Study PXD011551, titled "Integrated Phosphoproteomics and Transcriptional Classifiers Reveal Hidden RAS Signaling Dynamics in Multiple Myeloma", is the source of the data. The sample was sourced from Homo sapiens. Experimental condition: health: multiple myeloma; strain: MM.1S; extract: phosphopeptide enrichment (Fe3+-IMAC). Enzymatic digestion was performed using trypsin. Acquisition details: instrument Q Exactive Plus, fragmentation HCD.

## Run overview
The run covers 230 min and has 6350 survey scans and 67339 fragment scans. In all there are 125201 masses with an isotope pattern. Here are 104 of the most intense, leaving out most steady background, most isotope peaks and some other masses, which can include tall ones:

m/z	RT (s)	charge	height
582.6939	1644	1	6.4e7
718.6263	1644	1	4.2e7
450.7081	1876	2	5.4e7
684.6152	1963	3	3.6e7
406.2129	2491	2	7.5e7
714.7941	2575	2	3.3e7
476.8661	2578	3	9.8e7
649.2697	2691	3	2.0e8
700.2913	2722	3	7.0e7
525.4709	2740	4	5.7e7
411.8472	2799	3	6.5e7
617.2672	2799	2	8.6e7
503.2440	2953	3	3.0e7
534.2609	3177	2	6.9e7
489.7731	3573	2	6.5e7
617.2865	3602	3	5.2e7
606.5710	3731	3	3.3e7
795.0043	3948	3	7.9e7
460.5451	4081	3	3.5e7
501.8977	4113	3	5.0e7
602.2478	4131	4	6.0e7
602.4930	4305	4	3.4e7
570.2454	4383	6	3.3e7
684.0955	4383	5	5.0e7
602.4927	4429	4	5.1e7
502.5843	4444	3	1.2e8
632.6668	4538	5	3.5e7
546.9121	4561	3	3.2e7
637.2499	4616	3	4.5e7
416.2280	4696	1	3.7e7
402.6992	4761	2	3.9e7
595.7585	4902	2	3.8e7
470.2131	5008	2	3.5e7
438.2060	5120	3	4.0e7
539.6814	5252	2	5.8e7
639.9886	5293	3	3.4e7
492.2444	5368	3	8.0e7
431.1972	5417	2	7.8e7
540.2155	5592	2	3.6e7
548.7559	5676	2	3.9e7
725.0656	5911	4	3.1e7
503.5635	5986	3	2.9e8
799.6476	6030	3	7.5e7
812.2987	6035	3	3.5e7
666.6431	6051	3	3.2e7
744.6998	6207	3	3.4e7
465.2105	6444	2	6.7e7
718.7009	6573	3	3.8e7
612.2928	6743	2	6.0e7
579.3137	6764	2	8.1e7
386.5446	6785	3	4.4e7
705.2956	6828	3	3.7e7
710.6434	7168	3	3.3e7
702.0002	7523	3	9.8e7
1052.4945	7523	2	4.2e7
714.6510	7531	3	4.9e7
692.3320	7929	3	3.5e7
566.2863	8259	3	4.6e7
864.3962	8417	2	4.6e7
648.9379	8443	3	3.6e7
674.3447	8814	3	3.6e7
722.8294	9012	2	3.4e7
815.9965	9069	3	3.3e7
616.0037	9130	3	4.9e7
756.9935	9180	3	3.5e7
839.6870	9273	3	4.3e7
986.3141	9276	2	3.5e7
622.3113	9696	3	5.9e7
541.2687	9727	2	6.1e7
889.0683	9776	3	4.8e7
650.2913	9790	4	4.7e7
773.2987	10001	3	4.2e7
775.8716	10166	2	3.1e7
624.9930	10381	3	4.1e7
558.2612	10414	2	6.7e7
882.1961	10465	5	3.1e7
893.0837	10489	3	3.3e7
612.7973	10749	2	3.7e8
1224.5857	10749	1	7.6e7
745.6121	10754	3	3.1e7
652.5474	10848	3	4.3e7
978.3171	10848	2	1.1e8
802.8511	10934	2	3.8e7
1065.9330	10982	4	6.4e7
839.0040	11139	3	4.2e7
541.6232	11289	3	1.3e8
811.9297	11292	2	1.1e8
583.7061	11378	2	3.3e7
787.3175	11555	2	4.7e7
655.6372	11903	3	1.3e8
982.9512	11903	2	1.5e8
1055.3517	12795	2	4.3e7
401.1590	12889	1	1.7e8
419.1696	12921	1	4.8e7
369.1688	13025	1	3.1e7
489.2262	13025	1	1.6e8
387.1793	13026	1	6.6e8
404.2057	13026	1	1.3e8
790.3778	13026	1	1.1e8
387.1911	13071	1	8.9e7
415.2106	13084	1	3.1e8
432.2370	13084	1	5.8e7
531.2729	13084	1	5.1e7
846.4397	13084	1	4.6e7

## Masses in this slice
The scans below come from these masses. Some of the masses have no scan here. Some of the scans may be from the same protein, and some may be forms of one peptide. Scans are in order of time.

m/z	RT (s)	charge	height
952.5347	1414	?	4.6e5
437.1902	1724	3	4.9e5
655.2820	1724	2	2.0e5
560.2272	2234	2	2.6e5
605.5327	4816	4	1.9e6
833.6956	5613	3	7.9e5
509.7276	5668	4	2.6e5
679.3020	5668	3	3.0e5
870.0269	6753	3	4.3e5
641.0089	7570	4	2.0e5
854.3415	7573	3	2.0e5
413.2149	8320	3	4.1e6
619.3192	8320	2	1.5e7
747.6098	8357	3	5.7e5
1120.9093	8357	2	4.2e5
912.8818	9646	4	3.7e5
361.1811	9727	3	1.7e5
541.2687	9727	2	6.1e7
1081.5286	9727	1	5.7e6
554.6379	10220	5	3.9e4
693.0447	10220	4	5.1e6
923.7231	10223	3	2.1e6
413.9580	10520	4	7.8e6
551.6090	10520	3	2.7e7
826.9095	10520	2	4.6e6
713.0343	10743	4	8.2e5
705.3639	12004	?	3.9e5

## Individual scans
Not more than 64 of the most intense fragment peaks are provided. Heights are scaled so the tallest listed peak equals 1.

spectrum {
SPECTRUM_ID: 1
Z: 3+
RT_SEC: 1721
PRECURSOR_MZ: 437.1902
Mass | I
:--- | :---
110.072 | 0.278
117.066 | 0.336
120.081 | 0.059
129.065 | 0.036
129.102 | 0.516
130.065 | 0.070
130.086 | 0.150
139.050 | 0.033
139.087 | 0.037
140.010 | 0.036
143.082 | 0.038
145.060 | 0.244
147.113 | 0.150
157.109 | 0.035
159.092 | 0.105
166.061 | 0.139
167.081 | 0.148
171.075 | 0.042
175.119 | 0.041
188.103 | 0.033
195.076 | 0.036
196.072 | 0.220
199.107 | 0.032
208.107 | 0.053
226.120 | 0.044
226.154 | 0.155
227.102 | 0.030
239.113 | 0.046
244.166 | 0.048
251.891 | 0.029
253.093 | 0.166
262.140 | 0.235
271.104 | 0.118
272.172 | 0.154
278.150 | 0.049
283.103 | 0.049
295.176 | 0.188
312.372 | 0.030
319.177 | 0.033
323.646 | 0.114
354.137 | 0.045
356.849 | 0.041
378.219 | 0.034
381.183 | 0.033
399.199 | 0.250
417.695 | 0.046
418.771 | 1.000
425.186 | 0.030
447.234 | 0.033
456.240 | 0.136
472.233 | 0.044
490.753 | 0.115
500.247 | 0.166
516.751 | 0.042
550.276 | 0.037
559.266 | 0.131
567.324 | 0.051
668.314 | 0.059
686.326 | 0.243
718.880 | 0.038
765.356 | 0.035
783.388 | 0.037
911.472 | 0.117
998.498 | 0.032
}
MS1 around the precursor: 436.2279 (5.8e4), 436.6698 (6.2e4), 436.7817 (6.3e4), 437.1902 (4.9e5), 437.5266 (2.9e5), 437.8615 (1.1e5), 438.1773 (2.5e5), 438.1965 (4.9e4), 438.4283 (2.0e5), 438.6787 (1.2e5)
Interpreted peaks: [(147.113, "y1"), (262.140, "y2"), (399.199, "y3"), (500.247, "y4"), (686.326, "y5"), (911.472, "y7"), (456.240, "y7++"), (145.060, "b2"), (129.102, "y1-H2O"), (130.086, "y1-NH3"), (668.314, "y5-H2O"), (447.234, "y7-H2O++"), (490.753, "y8-H3PO4++"), (117.066, "a2"), (110.072, "H immonium"), (159.092, "W immonium")]
First choice: SGSS(+79.97)PKWTHDK - 95%
Protein: Bcl-2-associated transcription factor 1 (BCLAF1, Q9NYF8)

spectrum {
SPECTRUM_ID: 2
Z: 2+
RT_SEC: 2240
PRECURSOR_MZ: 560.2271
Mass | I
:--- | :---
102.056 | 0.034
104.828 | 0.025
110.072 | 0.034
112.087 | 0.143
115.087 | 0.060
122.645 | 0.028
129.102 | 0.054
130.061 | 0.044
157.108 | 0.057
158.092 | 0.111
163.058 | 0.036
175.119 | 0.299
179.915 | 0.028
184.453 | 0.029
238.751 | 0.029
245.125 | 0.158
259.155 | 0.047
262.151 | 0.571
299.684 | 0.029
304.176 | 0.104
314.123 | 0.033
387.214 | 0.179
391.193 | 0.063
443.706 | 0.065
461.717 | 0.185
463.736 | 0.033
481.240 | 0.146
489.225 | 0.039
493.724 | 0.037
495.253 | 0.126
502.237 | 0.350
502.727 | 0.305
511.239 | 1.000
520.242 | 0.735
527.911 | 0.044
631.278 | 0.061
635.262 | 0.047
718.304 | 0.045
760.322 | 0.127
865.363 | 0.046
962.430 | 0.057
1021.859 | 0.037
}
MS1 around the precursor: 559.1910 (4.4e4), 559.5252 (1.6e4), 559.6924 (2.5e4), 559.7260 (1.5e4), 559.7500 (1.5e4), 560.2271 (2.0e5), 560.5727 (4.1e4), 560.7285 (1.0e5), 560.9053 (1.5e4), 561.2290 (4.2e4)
Interpreted peaks: [(175.119, "y1"), (262.151, "y2"), (391.193, "y3"), (520.242, "y4"), (635.262, "y5"), (304.176, "b2"), (157.108, "y1-H2O"), (158.092, "y1-NH3"), (245.125, "y2-NH3"), (718.304, "y6-H3PO4"), (865.363, "y7-H3PO4"), (387.214, "b3-H3PO4"), (502.237, "b4-H3PO4"), (631.278, "b5-H3PO4"), (760.322, "b6-H3PO4"), (511.239, "precursor-H3PO4++"), (102.056, "E immonium"), (112.087, "R-NH3 immonium")]
First choice: RFT(+79.97)DEESR - 99%
Protein: Bcl-2-associated transcription factor 1 (BCLAF1, Q9NYF8)

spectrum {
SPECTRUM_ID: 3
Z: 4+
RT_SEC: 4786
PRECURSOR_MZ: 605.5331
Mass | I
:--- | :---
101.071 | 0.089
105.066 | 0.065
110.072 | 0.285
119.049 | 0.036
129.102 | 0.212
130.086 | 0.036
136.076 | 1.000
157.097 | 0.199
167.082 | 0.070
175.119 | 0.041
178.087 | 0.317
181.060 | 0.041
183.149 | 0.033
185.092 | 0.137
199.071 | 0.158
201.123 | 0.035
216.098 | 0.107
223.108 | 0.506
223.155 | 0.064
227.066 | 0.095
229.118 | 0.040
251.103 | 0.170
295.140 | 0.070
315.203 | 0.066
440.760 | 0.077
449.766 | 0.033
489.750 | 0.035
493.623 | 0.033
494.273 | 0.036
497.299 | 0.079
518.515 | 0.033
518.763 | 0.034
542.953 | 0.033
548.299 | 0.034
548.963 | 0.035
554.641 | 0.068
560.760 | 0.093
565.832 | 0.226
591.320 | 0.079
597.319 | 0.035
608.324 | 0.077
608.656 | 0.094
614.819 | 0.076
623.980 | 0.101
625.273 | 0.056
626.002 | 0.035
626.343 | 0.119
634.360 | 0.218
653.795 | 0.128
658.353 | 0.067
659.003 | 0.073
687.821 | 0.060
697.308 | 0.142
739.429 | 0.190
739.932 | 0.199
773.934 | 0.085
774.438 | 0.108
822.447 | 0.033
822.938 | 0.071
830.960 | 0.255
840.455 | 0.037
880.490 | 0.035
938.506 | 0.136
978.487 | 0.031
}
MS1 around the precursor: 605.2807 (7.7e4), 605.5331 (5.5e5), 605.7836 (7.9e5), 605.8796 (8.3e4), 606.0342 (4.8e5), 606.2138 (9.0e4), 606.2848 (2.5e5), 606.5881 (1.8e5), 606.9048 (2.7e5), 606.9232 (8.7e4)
Interpreted peaks: [(315.203, "y3"), (978.487, "y8"), (489.750, "y8++"), (614.819, "y10++"), (251.103, "b2"), (129.102, "y1-H2O"), (130.086, "y1-NH3"), (201.123, "y2-NH3"), (440.760, "y8-H3PO4++"), (497.299, "y9-H3PO4++"), (565.832, "y10-H3PO4++"), (634.360, "y11-H3PO4++"), (739.429, "y13-H3PO4++"), (822.938, "y14-H3PO4++"), (223.108, "a2"), (157.097, "internal SP-CO"), (167.082, "internal SP-H2O"), (185.092, "internal SP"), (216.098, "internal SQ"), (101.071, "Q immonium"), (110.072, "H immonium"), (136.076, "Y immonium"), (739.932, "y13-H3PO4++ 13C")]
First choice: YSPSQNS(+79.97)PIHHIPSRRS(+79.97)PAK - 65%; alternatively YSPSQNS(+79.97)PIHHIPS(+79.97)RRSPAK - 20%; alternatively anything else - 15%
Same sequence; the site is what is uncertain.
Protein: Bcl-2-associated transcription factor 1 (BCLAF1, Q9NYF8)

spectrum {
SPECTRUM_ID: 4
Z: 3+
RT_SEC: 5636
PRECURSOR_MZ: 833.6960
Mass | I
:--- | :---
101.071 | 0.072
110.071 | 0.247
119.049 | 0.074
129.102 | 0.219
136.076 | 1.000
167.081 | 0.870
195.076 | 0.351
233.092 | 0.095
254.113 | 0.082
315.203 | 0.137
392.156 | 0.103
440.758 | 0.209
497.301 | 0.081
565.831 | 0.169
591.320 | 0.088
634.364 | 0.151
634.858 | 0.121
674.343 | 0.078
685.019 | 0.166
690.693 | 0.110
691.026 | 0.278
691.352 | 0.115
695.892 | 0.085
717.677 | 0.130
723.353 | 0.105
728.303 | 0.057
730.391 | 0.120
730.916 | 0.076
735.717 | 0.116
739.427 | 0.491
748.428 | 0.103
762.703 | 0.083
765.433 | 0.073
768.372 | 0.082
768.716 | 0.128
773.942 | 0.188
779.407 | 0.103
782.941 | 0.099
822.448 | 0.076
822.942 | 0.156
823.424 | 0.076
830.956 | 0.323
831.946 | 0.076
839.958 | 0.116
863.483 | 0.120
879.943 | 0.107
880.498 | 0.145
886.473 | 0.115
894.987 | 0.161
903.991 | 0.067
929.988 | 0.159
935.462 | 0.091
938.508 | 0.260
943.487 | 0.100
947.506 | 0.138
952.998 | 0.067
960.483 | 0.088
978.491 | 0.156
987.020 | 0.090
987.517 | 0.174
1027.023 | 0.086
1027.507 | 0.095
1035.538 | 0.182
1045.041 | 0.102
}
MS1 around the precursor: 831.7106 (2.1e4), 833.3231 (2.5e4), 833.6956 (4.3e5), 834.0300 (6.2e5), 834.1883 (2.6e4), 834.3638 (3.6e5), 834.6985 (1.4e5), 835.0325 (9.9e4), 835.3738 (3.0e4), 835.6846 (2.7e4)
Interpreted peaks: [(315.203, "y3"), (978.491, "y8"), (831.946, "y14++"), (952.998, "y16++"), (129.102, "y1-H2O"), (880.498, "y8-H3PO4"), (960.483, "y8-H2O"), (440.758, "y8-H3PO4++"), (497.301, "y9-H3PO4++"), (565.831, "y10-H3PO4++"), (634.364, "y11-H3PO4++"), (674.343, "y11-H2O++"), (739.427, "y13-H3PO4++"), (779.407, "y13-H2O++"), (782.941, "y14-H3PO4++"), (822.942, "y14-H2O++"), (823.424, "y14-NH3++"), (839.958, "y15-H3PO4++"), (879.943, "y15-H2O++"), (903.991, "y16-H3PO4++"), (233.092, "b2-H3PO4"), (101.071, "Q immonium"), (110.071, "H immonium"), (136.076, "Y immonium")]
First choice: YS(+79.97)PS(+79.97)QNSPIHHIPSRRS(+79.97)PAK - 55%; alternatively YS(+79.97)PSQNS(+79.97)PIHHIPSRRS(+79.97)PAK - 15%; alternatively YS(+79.97)PS(+79.97)QNSPIHHIPS(+79.97)RRSPAK - 10%; alternatively Y(+79.97)S(+79.97)PSQNSPIHHIPSRRS(+79.97)PAK - 5%
Same sequence; the site is what is uncertain.
Protein: Bcl-2-associated transcription factor 1 (BCLAF1, Q9NYF8)

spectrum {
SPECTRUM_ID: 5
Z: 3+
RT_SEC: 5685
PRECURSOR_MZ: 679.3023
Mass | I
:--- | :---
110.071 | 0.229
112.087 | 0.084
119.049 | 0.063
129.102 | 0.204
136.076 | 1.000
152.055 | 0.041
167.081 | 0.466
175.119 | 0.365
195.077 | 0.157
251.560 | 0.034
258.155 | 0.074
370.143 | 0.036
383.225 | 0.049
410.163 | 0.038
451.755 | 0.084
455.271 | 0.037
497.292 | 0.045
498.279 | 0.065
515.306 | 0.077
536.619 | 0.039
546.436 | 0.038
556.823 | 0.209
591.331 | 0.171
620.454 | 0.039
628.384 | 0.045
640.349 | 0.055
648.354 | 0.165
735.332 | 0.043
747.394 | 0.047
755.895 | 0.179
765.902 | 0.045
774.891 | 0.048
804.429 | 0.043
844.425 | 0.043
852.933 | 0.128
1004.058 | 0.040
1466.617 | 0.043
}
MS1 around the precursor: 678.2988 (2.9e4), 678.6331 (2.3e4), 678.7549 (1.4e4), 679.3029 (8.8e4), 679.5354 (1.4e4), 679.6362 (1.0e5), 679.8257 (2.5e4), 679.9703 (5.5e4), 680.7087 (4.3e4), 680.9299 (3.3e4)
Interpreted peaks: [(175.119, "y1"), (515.306, "y4"), (258.155, "y4++"), (628.384, "y5"), (383.225, "y6++"), (451.755, "y7++"), (556.823, "y9++"), (497.292, "y4-H2O"), (498.279, "y4-NH3"), (591.331, "y10-H3PO4++"), (648.354, "y11-H3PO4++"), (755.895, "y13-H3PO4++"), (804.429, "y14-H3PO4++"), (110.071, "H immonium"), (112.087, "R-NH3 immonium"), (136.076, "Y immonium")]
First choice: YS(+79.97)PSQNS(+79.97)PIHHIPSRR - 90%; alternatively Y(+79.97)SPSQNS(+79.97)PIHHIPSRR - 5%
Same sequence; the site is what is uncertain.
Protein: Bcl-2-associated transcription factor 1 (BCLAF1, Q9NYF8)

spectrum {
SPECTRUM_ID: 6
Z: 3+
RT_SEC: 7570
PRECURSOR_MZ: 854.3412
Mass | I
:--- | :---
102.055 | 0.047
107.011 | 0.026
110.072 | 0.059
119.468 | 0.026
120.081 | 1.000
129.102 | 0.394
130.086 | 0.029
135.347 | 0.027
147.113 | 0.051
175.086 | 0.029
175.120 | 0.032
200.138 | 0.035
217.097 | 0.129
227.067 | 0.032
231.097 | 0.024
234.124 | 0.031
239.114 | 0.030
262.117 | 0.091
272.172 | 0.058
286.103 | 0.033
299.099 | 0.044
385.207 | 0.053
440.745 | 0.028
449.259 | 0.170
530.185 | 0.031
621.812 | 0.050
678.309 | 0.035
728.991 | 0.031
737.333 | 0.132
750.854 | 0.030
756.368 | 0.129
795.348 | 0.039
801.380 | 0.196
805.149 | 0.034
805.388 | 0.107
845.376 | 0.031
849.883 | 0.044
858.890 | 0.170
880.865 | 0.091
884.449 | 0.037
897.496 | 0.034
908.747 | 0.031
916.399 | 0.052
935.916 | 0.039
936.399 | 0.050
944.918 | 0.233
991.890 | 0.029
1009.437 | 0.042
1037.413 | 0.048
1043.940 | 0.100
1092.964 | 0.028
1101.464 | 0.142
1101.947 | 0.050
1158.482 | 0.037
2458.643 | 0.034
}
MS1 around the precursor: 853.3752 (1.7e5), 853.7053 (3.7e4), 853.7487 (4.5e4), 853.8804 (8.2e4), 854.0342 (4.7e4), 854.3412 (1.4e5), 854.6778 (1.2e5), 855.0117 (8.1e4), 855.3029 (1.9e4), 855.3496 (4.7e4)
Interpreted peaks: [(147.113, "y1"), (897.496, "y6"), (449.259, "y6++"), (621.812, "y9++"), (750.854, "y11++"), (801.380, "y12++"), (858.890, "y13++"), (916.399, "y14++"), (944.918, "y15++"), (1009.437, "y16++"), (262.117, "b2"), (129.102, "y1-H2O"), (130.086, "y1-NH3"), (440.745, "y6-NH3++"), (849.883, "y13-H2O++"), (935.916, "y15-H2O++"), (936.399, "y15-NH3++"), (1043.940, "y17-H3PO4++"), (1101.464, "y18-H3PO4++"), (1158.482, "y19-H3PO4++"), (234.124, "a2"), (231.097, "internal TE"), (102.055, "E immonium"), (120.081, "F immonium")]
First choice: FNDS(+79.97)EGDDTEETEDYRQFRK - 99%
Protein: Bcl-2-associated transcription factor 1 (BCLAF1, Q9NYF8)

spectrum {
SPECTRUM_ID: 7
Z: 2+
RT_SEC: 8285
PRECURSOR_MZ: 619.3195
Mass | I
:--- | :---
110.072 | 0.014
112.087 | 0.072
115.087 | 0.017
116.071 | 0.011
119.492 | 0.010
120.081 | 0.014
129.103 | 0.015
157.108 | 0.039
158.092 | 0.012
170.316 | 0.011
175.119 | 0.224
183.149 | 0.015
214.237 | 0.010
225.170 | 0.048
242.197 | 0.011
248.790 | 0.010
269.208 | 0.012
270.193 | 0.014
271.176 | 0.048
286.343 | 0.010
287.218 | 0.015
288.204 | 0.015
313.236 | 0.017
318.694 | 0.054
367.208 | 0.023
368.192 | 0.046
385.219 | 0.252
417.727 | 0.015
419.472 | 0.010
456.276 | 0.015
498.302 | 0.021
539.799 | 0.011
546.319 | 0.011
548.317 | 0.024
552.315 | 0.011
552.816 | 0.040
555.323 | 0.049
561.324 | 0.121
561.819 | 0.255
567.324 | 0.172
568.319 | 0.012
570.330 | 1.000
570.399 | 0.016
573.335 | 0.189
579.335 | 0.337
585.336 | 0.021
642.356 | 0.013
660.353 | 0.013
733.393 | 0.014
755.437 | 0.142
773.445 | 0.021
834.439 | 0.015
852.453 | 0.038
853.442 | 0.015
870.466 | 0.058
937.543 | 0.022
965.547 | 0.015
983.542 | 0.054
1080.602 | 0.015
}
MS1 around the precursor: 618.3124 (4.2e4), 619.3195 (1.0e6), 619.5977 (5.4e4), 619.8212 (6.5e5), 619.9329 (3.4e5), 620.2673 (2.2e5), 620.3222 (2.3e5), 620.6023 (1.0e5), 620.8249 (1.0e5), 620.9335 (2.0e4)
Interpreted peaks: [(175.119, "y1"), (288.204, "y2"), (573.335, "y5"), (270.193, "b2"), (385.219, "b3"), (498.302, "b4"), (157.108, "y1-H2O"), (158.092, "y1-NH3"), (271.176, "y2-NH3"), (555.323, "y5-H2O"), (642.356, "y6-H3PO4"), (755.437, "y7-H3PO4"), (870.466, "y8-H3PO4"), (367.208, "b3-H2O"), (368.192, "b3-NH3"), (567.324, "b5-H3PO4"), (852.453, "b8-H3PO4"), (965.547, "b9-H3PO4"), (242.197, "a2"), (570.330, "precursor-H3PO4++"), (112.087, "R-NH3 immonium")]
First choice: RIDIS(+79.97)PSTLR - 85%; alternatively RIDISPS(+79.97)TLR - 10%
Same sequence; the site is what is uncertain.
Protein: Bcl-2-associated transcription factor 1 (BCLAF1, Q9NYF8)

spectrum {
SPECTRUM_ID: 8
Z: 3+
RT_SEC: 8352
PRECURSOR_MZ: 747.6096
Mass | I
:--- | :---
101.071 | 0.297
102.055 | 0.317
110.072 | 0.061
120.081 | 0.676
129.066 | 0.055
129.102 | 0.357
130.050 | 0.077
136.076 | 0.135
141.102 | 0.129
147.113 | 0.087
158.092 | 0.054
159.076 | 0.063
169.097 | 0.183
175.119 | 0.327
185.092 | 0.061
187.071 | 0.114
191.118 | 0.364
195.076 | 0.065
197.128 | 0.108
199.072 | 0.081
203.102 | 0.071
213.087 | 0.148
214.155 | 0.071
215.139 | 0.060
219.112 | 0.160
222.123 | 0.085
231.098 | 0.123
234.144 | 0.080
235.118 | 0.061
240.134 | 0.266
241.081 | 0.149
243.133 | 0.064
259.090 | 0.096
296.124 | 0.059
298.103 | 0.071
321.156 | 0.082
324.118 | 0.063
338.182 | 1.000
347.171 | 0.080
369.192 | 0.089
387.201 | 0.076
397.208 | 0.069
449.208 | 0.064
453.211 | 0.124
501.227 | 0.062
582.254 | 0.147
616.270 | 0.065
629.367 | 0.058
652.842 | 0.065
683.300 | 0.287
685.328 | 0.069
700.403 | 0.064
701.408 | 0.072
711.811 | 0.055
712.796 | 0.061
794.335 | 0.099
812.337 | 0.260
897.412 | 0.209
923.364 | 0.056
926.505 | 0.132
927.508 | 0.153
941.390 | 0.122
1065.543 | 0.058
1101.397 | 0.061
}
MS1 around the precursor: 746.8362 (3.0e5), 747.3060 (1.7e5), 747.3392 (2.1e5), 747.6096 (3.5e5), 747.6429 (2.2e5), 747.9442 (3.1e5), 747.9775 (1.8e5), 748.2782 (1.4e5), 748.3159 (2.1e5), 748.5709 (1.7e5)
Interpreted peaks: [(175.119, "y1"), (338.182, "y2"), (453.211, "y3"), (582.254, "y4"), (683.300, "y5"), (812.337, "y6"), (941.390, "y7"), (240.134, "b2"), (387.201, "b3"), (616.270, "b5"), (158.092, "y1-NH3"), (321.156, "y2-NH3"), (794.335, "y6-H2O"), (923.364, "y7-H2O"), (222.123, "b2-H2O"), (369.192, "b3-H2O"), (1101.397, "b10-H3PO4"), (159.076, "internal EG-CO"), (187.071, "internal EG"), (203.102, "internal TE-CO"), (213.087, "internal TE-H2O"), (231.098, "internal TE"), (241.081, "internal EE-H2O"), (259.090, "internal EE"), (101.071, "Q immonium"), (102.055, "E immonium"), (120.081, "F immonium"), (136.076, "Y immonium")]
First choice: (-17.03)-QKFNDS(+79.97)EGDDTEETEDYR - 85%; alternatively (-17.03)-QKFNDSEGDDT(+79.97)EETEDYR - 15%
Same sequence; the site is what is uncertain.
Protein: Bcl-2-associated transcription factor 1 (BCLAF1, Q9NYF8)

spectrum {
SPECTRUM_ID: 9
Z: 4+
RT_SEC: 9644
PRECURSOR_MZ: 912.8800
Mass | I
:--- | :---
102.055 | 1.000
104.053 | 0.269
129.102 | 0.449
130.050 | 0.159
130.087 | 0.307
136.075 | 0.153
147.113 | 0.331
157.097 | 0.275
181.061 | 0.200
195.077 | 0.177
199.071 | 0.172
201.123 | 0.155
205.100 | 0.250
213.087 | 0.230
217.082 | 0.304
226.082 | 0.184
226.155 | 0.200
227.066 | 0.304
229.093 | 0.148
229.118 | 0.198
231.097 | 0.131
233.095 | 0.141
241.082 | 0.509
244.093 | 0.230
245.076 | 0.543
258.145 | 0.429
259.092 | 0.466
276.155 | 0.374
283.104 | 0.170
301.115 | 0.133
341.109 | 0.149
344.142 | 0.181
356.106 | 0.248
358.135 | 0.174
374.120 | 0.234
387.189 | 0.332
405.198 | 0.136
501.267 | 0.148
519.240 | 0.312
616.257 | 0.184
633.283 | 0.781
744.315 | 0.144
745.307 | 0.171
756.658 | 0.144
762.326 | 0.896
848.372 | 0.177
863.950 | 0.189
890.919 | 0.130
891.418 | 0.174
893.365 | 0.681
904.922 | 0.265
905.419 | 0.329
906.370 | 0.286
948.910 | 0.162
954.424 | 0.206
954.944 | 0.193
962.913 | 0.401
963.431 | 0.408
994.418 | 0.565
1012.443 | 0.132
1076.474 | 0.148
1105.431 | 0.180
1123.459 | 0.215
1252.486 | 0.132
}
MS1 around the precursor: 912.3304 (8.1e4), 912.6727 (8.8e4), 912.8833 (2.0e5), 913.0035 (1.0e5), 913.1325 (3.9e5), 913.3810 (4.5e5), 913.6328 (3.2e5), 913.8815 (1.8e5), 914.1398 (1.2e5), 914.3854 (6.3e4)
Interpreted peaks: [(147.113, "y1"), (276.155, "y2"), (405.198, "y3"), (519.240, "y4"), (633.283, "y5"), (762.326, "y6"), (893.365, "y7"), (994.418, "y8"), (1123.459, "y9"), (906.370, "b16++"), (962.913, "b17++"), (1012.443, "b18++"), (756.658, "b20+++"), (129.102, "y1-H2O"), (130.087, "y1-NH3"), (258.145, "y2-H2O"), (387.189, "y3-H2O"), (616.257, "y5-NH3"), (744.315, "y6-H2O"), (301.115, "b4-H3PO4"), (201.123, "internal VE-CO"), (205.100, "internal TM-CO"), (213.087, "internal ET-H2O"), (217.082, "internal ED-CO"), (226.082, "internal EN-H2O"), (226.155, "internal PK"), (227.066, "internal ED-H2O"), (229.093, "internal NN"), (229.118, "internal VE"), (231.097, "internal ET"), (233.095, "internal TM"), (241.082, "internal EE-H2O"), (244.093, "internal EN"), (245.076, "internal ED"), (259.092, "internal EE"), (344.142, "internal VED"), (356.106, "internal EDE-H2O"), (358.135, "internal ENN"), (374.120, "internal EDE"), (102.055, "E immonium"), (104.053, "M immonium"), (136.075, "Y immonium")]
First choice: SGSS(+79.97)PKWTHDKYQGDGIVEDEEETMENNEEK - 75%; alternatively SGS(+79.97)SPKWTHDKYQGDGIVEDEEETMENNEEK - 15%
Same sequence; the site is what is uncertain.
Protein: Bcl-2-associated transcription factor 1 (BCLAF1, Q9NYF8)

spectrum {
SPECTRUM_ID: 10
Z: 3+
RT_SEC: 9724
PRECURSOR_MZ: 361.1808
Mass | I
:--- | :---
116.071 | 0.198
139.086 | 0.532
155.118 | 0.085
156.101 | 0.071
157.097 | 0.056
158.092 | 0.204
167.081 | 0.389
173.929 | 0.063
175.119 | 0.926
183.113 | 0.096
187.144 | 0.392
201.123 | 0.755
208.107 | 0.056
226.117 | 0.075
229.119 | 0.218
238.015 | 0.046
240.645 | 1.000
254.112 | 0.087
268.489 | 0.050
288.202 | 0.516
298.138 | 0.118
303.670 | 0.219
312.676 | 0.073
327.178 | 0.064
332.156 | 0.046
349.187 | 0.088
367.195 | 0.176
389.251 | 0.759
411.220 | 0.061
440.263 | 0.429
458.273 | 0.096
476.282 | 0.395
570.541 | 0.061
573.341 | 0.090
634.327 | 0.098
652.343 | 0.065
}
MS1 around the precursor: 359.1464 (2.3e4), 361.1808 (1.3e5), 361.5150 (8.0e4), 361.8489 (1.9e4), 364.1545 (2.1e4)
Relative to scan 7, the neutral mass is about 156.10 Da lighter. Recurring here: scan 7's y1, y2 and y5. Moved by the same mass: scan 7's b3 to 229.119 (b2 here).
Interpreted peaks: [(175.119, "y1"), (288.202, "y2"), (389.251, "y3"), (476.282, "y4"), (573.341, "y5"), (229.119, "b2"), (158.092, "y1-NH3"), (458.273, "y4-H2O"), (411.220, "b4-H3PO4"), (201.123, "a2")]
First choice: IDIS(+79.97)PSTLR - 99%
Protein: Bcl-2-associated transcription factor 1 (BCLAF1, Q9NYF8)

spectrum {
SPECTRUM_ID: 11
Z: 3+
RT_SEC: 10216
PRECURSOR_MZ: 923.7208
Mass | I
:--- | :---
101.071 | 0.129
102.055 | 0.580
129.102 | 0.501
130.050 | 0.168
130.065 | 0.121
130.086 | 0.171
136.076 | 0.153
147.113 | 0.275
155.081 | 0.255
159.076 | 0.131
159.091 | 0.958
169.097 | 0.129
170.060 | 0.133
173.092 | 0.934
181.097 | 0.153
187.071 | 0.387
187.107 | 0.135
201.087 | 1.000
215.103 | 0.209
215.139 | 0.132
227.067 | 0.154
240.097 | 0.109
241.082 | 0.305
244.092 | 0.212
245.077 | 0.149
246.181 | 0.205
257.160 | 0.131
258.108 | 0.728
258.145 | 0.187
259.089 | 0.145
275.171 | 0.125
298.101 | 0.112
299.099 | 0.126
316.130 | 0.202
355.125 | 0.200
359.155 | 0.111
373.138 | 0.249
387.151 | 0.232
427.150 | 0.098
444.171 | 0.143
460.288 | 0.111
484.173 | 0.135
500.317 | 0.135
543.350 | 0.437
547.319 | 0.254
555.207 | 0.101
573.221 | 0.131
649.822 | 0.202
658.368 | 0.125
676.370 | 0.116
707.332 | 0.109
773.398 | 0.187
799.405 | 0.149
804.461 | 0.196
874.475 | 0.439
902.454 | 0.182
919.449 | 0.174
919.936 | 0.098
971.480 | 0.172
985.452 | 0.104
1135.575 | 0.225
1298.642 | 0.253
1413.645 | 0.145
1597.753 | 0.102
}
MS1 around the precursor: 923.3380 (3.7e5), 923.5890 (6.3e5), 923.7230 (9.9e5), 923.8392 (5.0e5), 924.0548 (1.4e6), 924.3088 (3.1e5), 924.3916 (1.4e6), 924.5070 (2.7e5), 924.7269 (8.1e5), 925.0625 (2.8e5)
Interpreted peaks: [(147.113, "y1"), (275.171, "y2"), (460.288, "y4"), (547.319, "y5"), (804.461, "y7"), (201.087, "b2"), (258.108, "b3"), (387.151, "b4"), (129.102, "y1-H2O"), (130.086, "y1-NH3"), (257.160, "y2-H2O"), (258.145, "y2-NH3"), (902.454, "y8-NH3"), (1135.575, "y10-H3PO4"), (1298.642, "y11-H3PO4"), (649.822, "y11-H3PO4++"), (707.332, "y12-H3PO4++"), (985.452, "y17-H3PO4++"), (240.097, "b3-H2O"), (173.092, "a2"), (359.155, "a4"), (159.076, "internal EG-CO"), (187.071, "internal EG"), (227.067, "internal ED-H2O"), (244.092, "internal DQ"), (245.077, "internal ED"), (316.130, "internal EW"), (355.125, "internal EDQ-H2O"), (373.138, "internal EDQ"), (444.171, "internal DQEA"), (101.071, "Q immonium"), (102.055, "E immonium"), (136.076, "Y immonium"), (159.091, "W immonium")]
First choice: AEGEWEDQEALDYFS(+79.97)DKESGKQK - 99%
Protein: Bcl-2-associated transcription factor 1 (BCLAF1, Q9NYF8)

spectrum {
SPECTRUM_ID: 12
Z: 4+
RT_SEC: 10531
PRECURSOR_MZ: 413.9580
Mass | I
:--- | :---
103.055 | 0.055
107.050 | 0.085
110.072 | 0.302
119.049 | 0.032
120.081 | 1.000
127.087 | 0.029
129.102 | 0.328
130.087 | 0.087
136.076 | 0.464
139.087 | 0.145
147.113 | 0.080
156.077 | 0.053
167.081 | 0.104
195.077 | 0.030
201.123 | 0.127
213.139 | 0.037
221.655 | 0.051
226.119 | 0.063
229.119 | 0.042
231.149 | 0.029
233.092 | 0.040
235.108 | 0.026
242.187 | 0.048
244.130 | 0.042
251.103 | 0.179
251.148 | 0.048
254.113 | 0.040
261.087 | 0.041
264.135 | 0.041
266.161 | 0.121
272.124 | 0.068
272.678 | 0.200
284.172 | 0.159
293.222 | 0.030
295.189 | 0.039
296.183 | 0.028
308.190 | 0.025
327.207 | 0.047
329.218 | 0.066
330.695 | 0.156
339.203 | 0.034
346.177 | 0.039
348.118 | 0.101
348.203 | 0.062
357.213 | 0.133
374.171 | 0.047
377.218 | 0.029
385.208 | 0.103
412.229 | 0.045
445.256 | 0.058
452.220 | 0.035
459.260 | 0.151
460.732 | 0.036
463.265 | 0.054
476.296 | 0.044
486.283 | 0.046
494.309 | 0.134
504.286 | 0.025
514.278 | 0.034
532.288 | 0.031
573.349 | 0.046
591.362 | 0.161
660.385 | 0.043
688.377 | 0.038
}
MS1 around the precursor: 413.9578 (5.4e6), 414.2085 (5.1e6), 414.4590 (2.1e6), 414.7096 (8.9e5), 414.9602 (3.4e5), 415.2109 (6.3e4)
Interpreted peaks: [(147.113, "y1"), (284.172, "y2"), (494.309, "y4"), (591.362, "y5"), (296.183, "y5++"), (242.187, "b2"), (357.213, "b3"), (129.102, "y1-H2O"), (130.087, "y1-NH3"), (266.161, "y2-H2O"), (476.296, "y4-H2O"), (660.385, "y6-H3PO4"), (330.695, "y6-H3PO4++"), (412.229, "y7-H3PO4++"), (339.203, "b3-H2O"), (329.218, "a3"), (201.123, "internal DL-CO"), (229.119, "internal DL"), (244.130, "internal KD"), (251.148, "internal LH"), (348.203, "internal PLH"), (445.256, "internal PPLH"), (110.072, "H immonium"), (120.081, "F immonium"), (136.076, "Y immonium")]
First choice: LKDLFDYS(+79.97)PPLHK - 99%
Protein: Bcl-2-associated transcription factor 1 (BCLAF1, Q9NYF8)

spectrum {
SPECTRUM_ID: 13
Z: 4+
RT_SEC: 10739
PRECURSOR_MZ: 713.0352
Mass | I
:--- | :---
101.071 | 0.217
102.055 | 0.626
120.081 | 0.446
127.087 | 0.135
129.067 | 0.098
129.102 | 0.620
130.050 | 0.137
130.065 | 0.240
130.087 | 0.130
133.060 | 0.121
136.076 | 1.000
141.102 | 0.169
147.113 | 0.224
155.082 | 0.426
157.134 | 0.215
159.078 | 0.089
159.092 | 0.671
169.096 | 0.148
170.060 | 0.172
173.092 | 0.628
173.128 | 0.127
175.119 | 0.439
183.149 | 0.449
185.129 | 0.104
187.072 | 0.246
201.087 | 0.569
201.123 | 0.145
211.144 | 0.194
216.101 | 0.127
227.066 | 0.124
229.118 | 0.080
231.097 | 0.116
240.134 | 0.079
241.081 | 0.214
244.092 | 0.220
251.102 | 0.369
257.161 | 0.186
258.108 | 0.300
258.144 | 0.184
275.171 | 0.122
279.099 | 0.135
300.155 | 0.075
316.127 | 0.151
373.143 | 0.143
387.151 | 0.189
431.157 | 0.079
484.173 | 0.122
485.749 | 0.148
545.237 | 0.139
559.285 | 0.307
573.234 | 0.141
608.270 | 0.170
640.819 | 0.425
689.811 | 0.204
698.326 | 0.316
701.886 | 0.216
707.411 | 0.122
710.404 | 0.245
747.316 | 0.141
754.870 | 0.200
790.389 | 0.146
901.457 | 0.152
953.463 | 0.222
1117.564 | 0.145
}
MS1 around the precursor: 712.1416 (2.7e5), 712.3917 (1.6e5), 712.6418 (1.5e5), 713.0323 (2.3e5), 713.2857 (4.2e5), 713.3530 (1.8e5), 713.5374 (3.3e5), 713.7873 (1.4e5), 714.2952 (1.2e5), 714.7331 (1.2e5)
Compared with scan 11, this peptide measures about 79.97 Da heavier. The peaks in common include scan 11's b2, b3, b4, y1 and y2.
Interpreted peaks: [(147.113, "y1"), (275.171, "y2"), (201.087, "b2"), (258.108, "b3"), (387.151, "b4"), (573.234, "b5"), (129.102, "y1-H2O"), (130.087, "y1-NH3"), (257.161, "y2-H2O"), (258.144, "y2-NH3"), (608.270, "y10-H3PO4++"), (689.811, "y11-H3PO4++"), (747.316, "y12-H3PO4++"), (173.092, "a2"), (545.237, "a5"), (300.155, "internal ALD"), (431.157, "internal WED"), (101.071, "Q immonium"), (102.055, "E immonium"), (120.081, "F immonium"), (136.076, "Y immonium"), (159.092, "W immonium")]
First choice: AEGEWEDQEALDYFS(+79.97)DKES(+79.97)GKQK - 75%; alternatively AEGEWEDQEALDY(+79.97)FS(+79.97)DKESGKQK - 10%; alternatively AEGEWEDQEALDY(+79.97)FSDKES(+79.97)GKQK - 5%
Same sequence; the site is what is uncertain.
Protein: Bcl-2-associated transcription factor 1 (BCLAF1, Q9NYF8)

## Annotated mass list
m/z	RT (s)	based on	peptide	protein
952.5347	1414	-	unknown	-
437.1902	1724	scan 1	SGSS(+79.97)PKWTHDK	BCLAF1
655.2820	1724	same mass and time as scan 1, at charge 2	SGSS(+79.97)PKWTHDK	BCLAF1
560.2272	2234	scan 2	RFT(+79.97)DEESR	BCLAF1
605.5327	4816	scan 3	YSPSQNS(+79.97)PIHHIPSRRS(+79.97)PAK (site uncertain)	BCLAF1
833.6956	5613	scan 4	YS(+79.97)PS(+79.97)QNSPIHHIPSRRS(+79.97)PAK (site uncertain)	BCLAF1
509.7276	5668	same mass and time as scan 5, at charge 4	YS(+79.97)PSQNS(+79.97)PIHHIPSRR (site uncertain)	BCLAF1
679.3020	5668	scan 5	YS(+79.97)PSQNS(+79.97)PIHHIPSRR (site uncertain)	BCLAF1
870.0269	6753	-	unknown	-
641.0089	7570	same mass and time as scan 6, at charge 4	FNDS(+79.97)EGDDTEETEDYRQFRK	BCLAF1
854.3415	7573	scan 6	FNDS(+79.97)EGDDTEETEDYRQFRK	BCLAF1
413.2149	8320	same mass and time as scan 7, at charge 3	RIDIS(+79.97)PSTLR (site uncertain)	BCLAF1
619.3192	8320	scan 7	RIDIS(+79.97)PSTLR (site uncertain)	BCLAF1
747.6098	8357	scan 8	(-17.03)-QKFNDS(+79.97)EGDDTEETEDYR (site uncertain)	BCLAF1
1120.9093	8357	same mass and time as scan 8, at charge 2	(-17.03)-QKFNDS(+79.97)EGDDTEETEDYR (site uncertain)	BCLAF1
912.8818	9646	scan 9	SGSS(+79.97)PKWTHDKYQGDGIVEDEEETMENNEEK (site uncertain)	BCLAF1
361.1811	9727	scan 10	IDIS(+79.97)PSTLR	BCLAF1
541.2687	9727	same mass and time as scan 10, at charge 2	IDIS(+79.97)PSTLR	BCLAF1
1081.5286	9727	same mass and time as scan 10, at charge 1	IDIS(+79.97)PSTLR	BCLAF1
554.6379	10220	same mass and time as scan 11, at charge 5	AEGEWEDQEALDYFS(+79.97)DKESGKQK	BCLAF1
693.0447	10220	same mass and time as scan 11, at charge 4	AEGEWEDQEALDYFS(+79.97)DKESGKQK	BCLAF1
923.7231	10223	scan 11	AEGEWEDQEALDYFS(+79.97)DKESGKQK	BCLAF1
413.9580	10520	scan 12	LKDLFDYS(+79.97)PPLHK	BCLAF1
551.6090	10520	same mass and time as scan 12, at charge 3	LKDLFDYS(+79.97)PPLHK	BCLAF1
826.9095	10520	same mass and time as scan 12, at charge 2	LKDLFDYS(+79.97)PPLHK	BCLAF1
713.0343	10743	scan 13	AEGEWEDQEALDYFS(+79.97)DKES(+79.97)GKQK (site uncertain)	BCLAF1
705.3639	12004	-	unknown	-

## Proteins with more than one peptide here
- Scans 1, 2, 3, 4, 5, 6, 7, 8, 9, 10, 11, 12 and 13: 11 peptides of Bcl-2-associated transcription factor 1 (BCLAF1, Q9NYF8). These scans cover residues 284-303, 339-346, 371-413, 505-517, 654-663 and 881-911 of its 920 residues.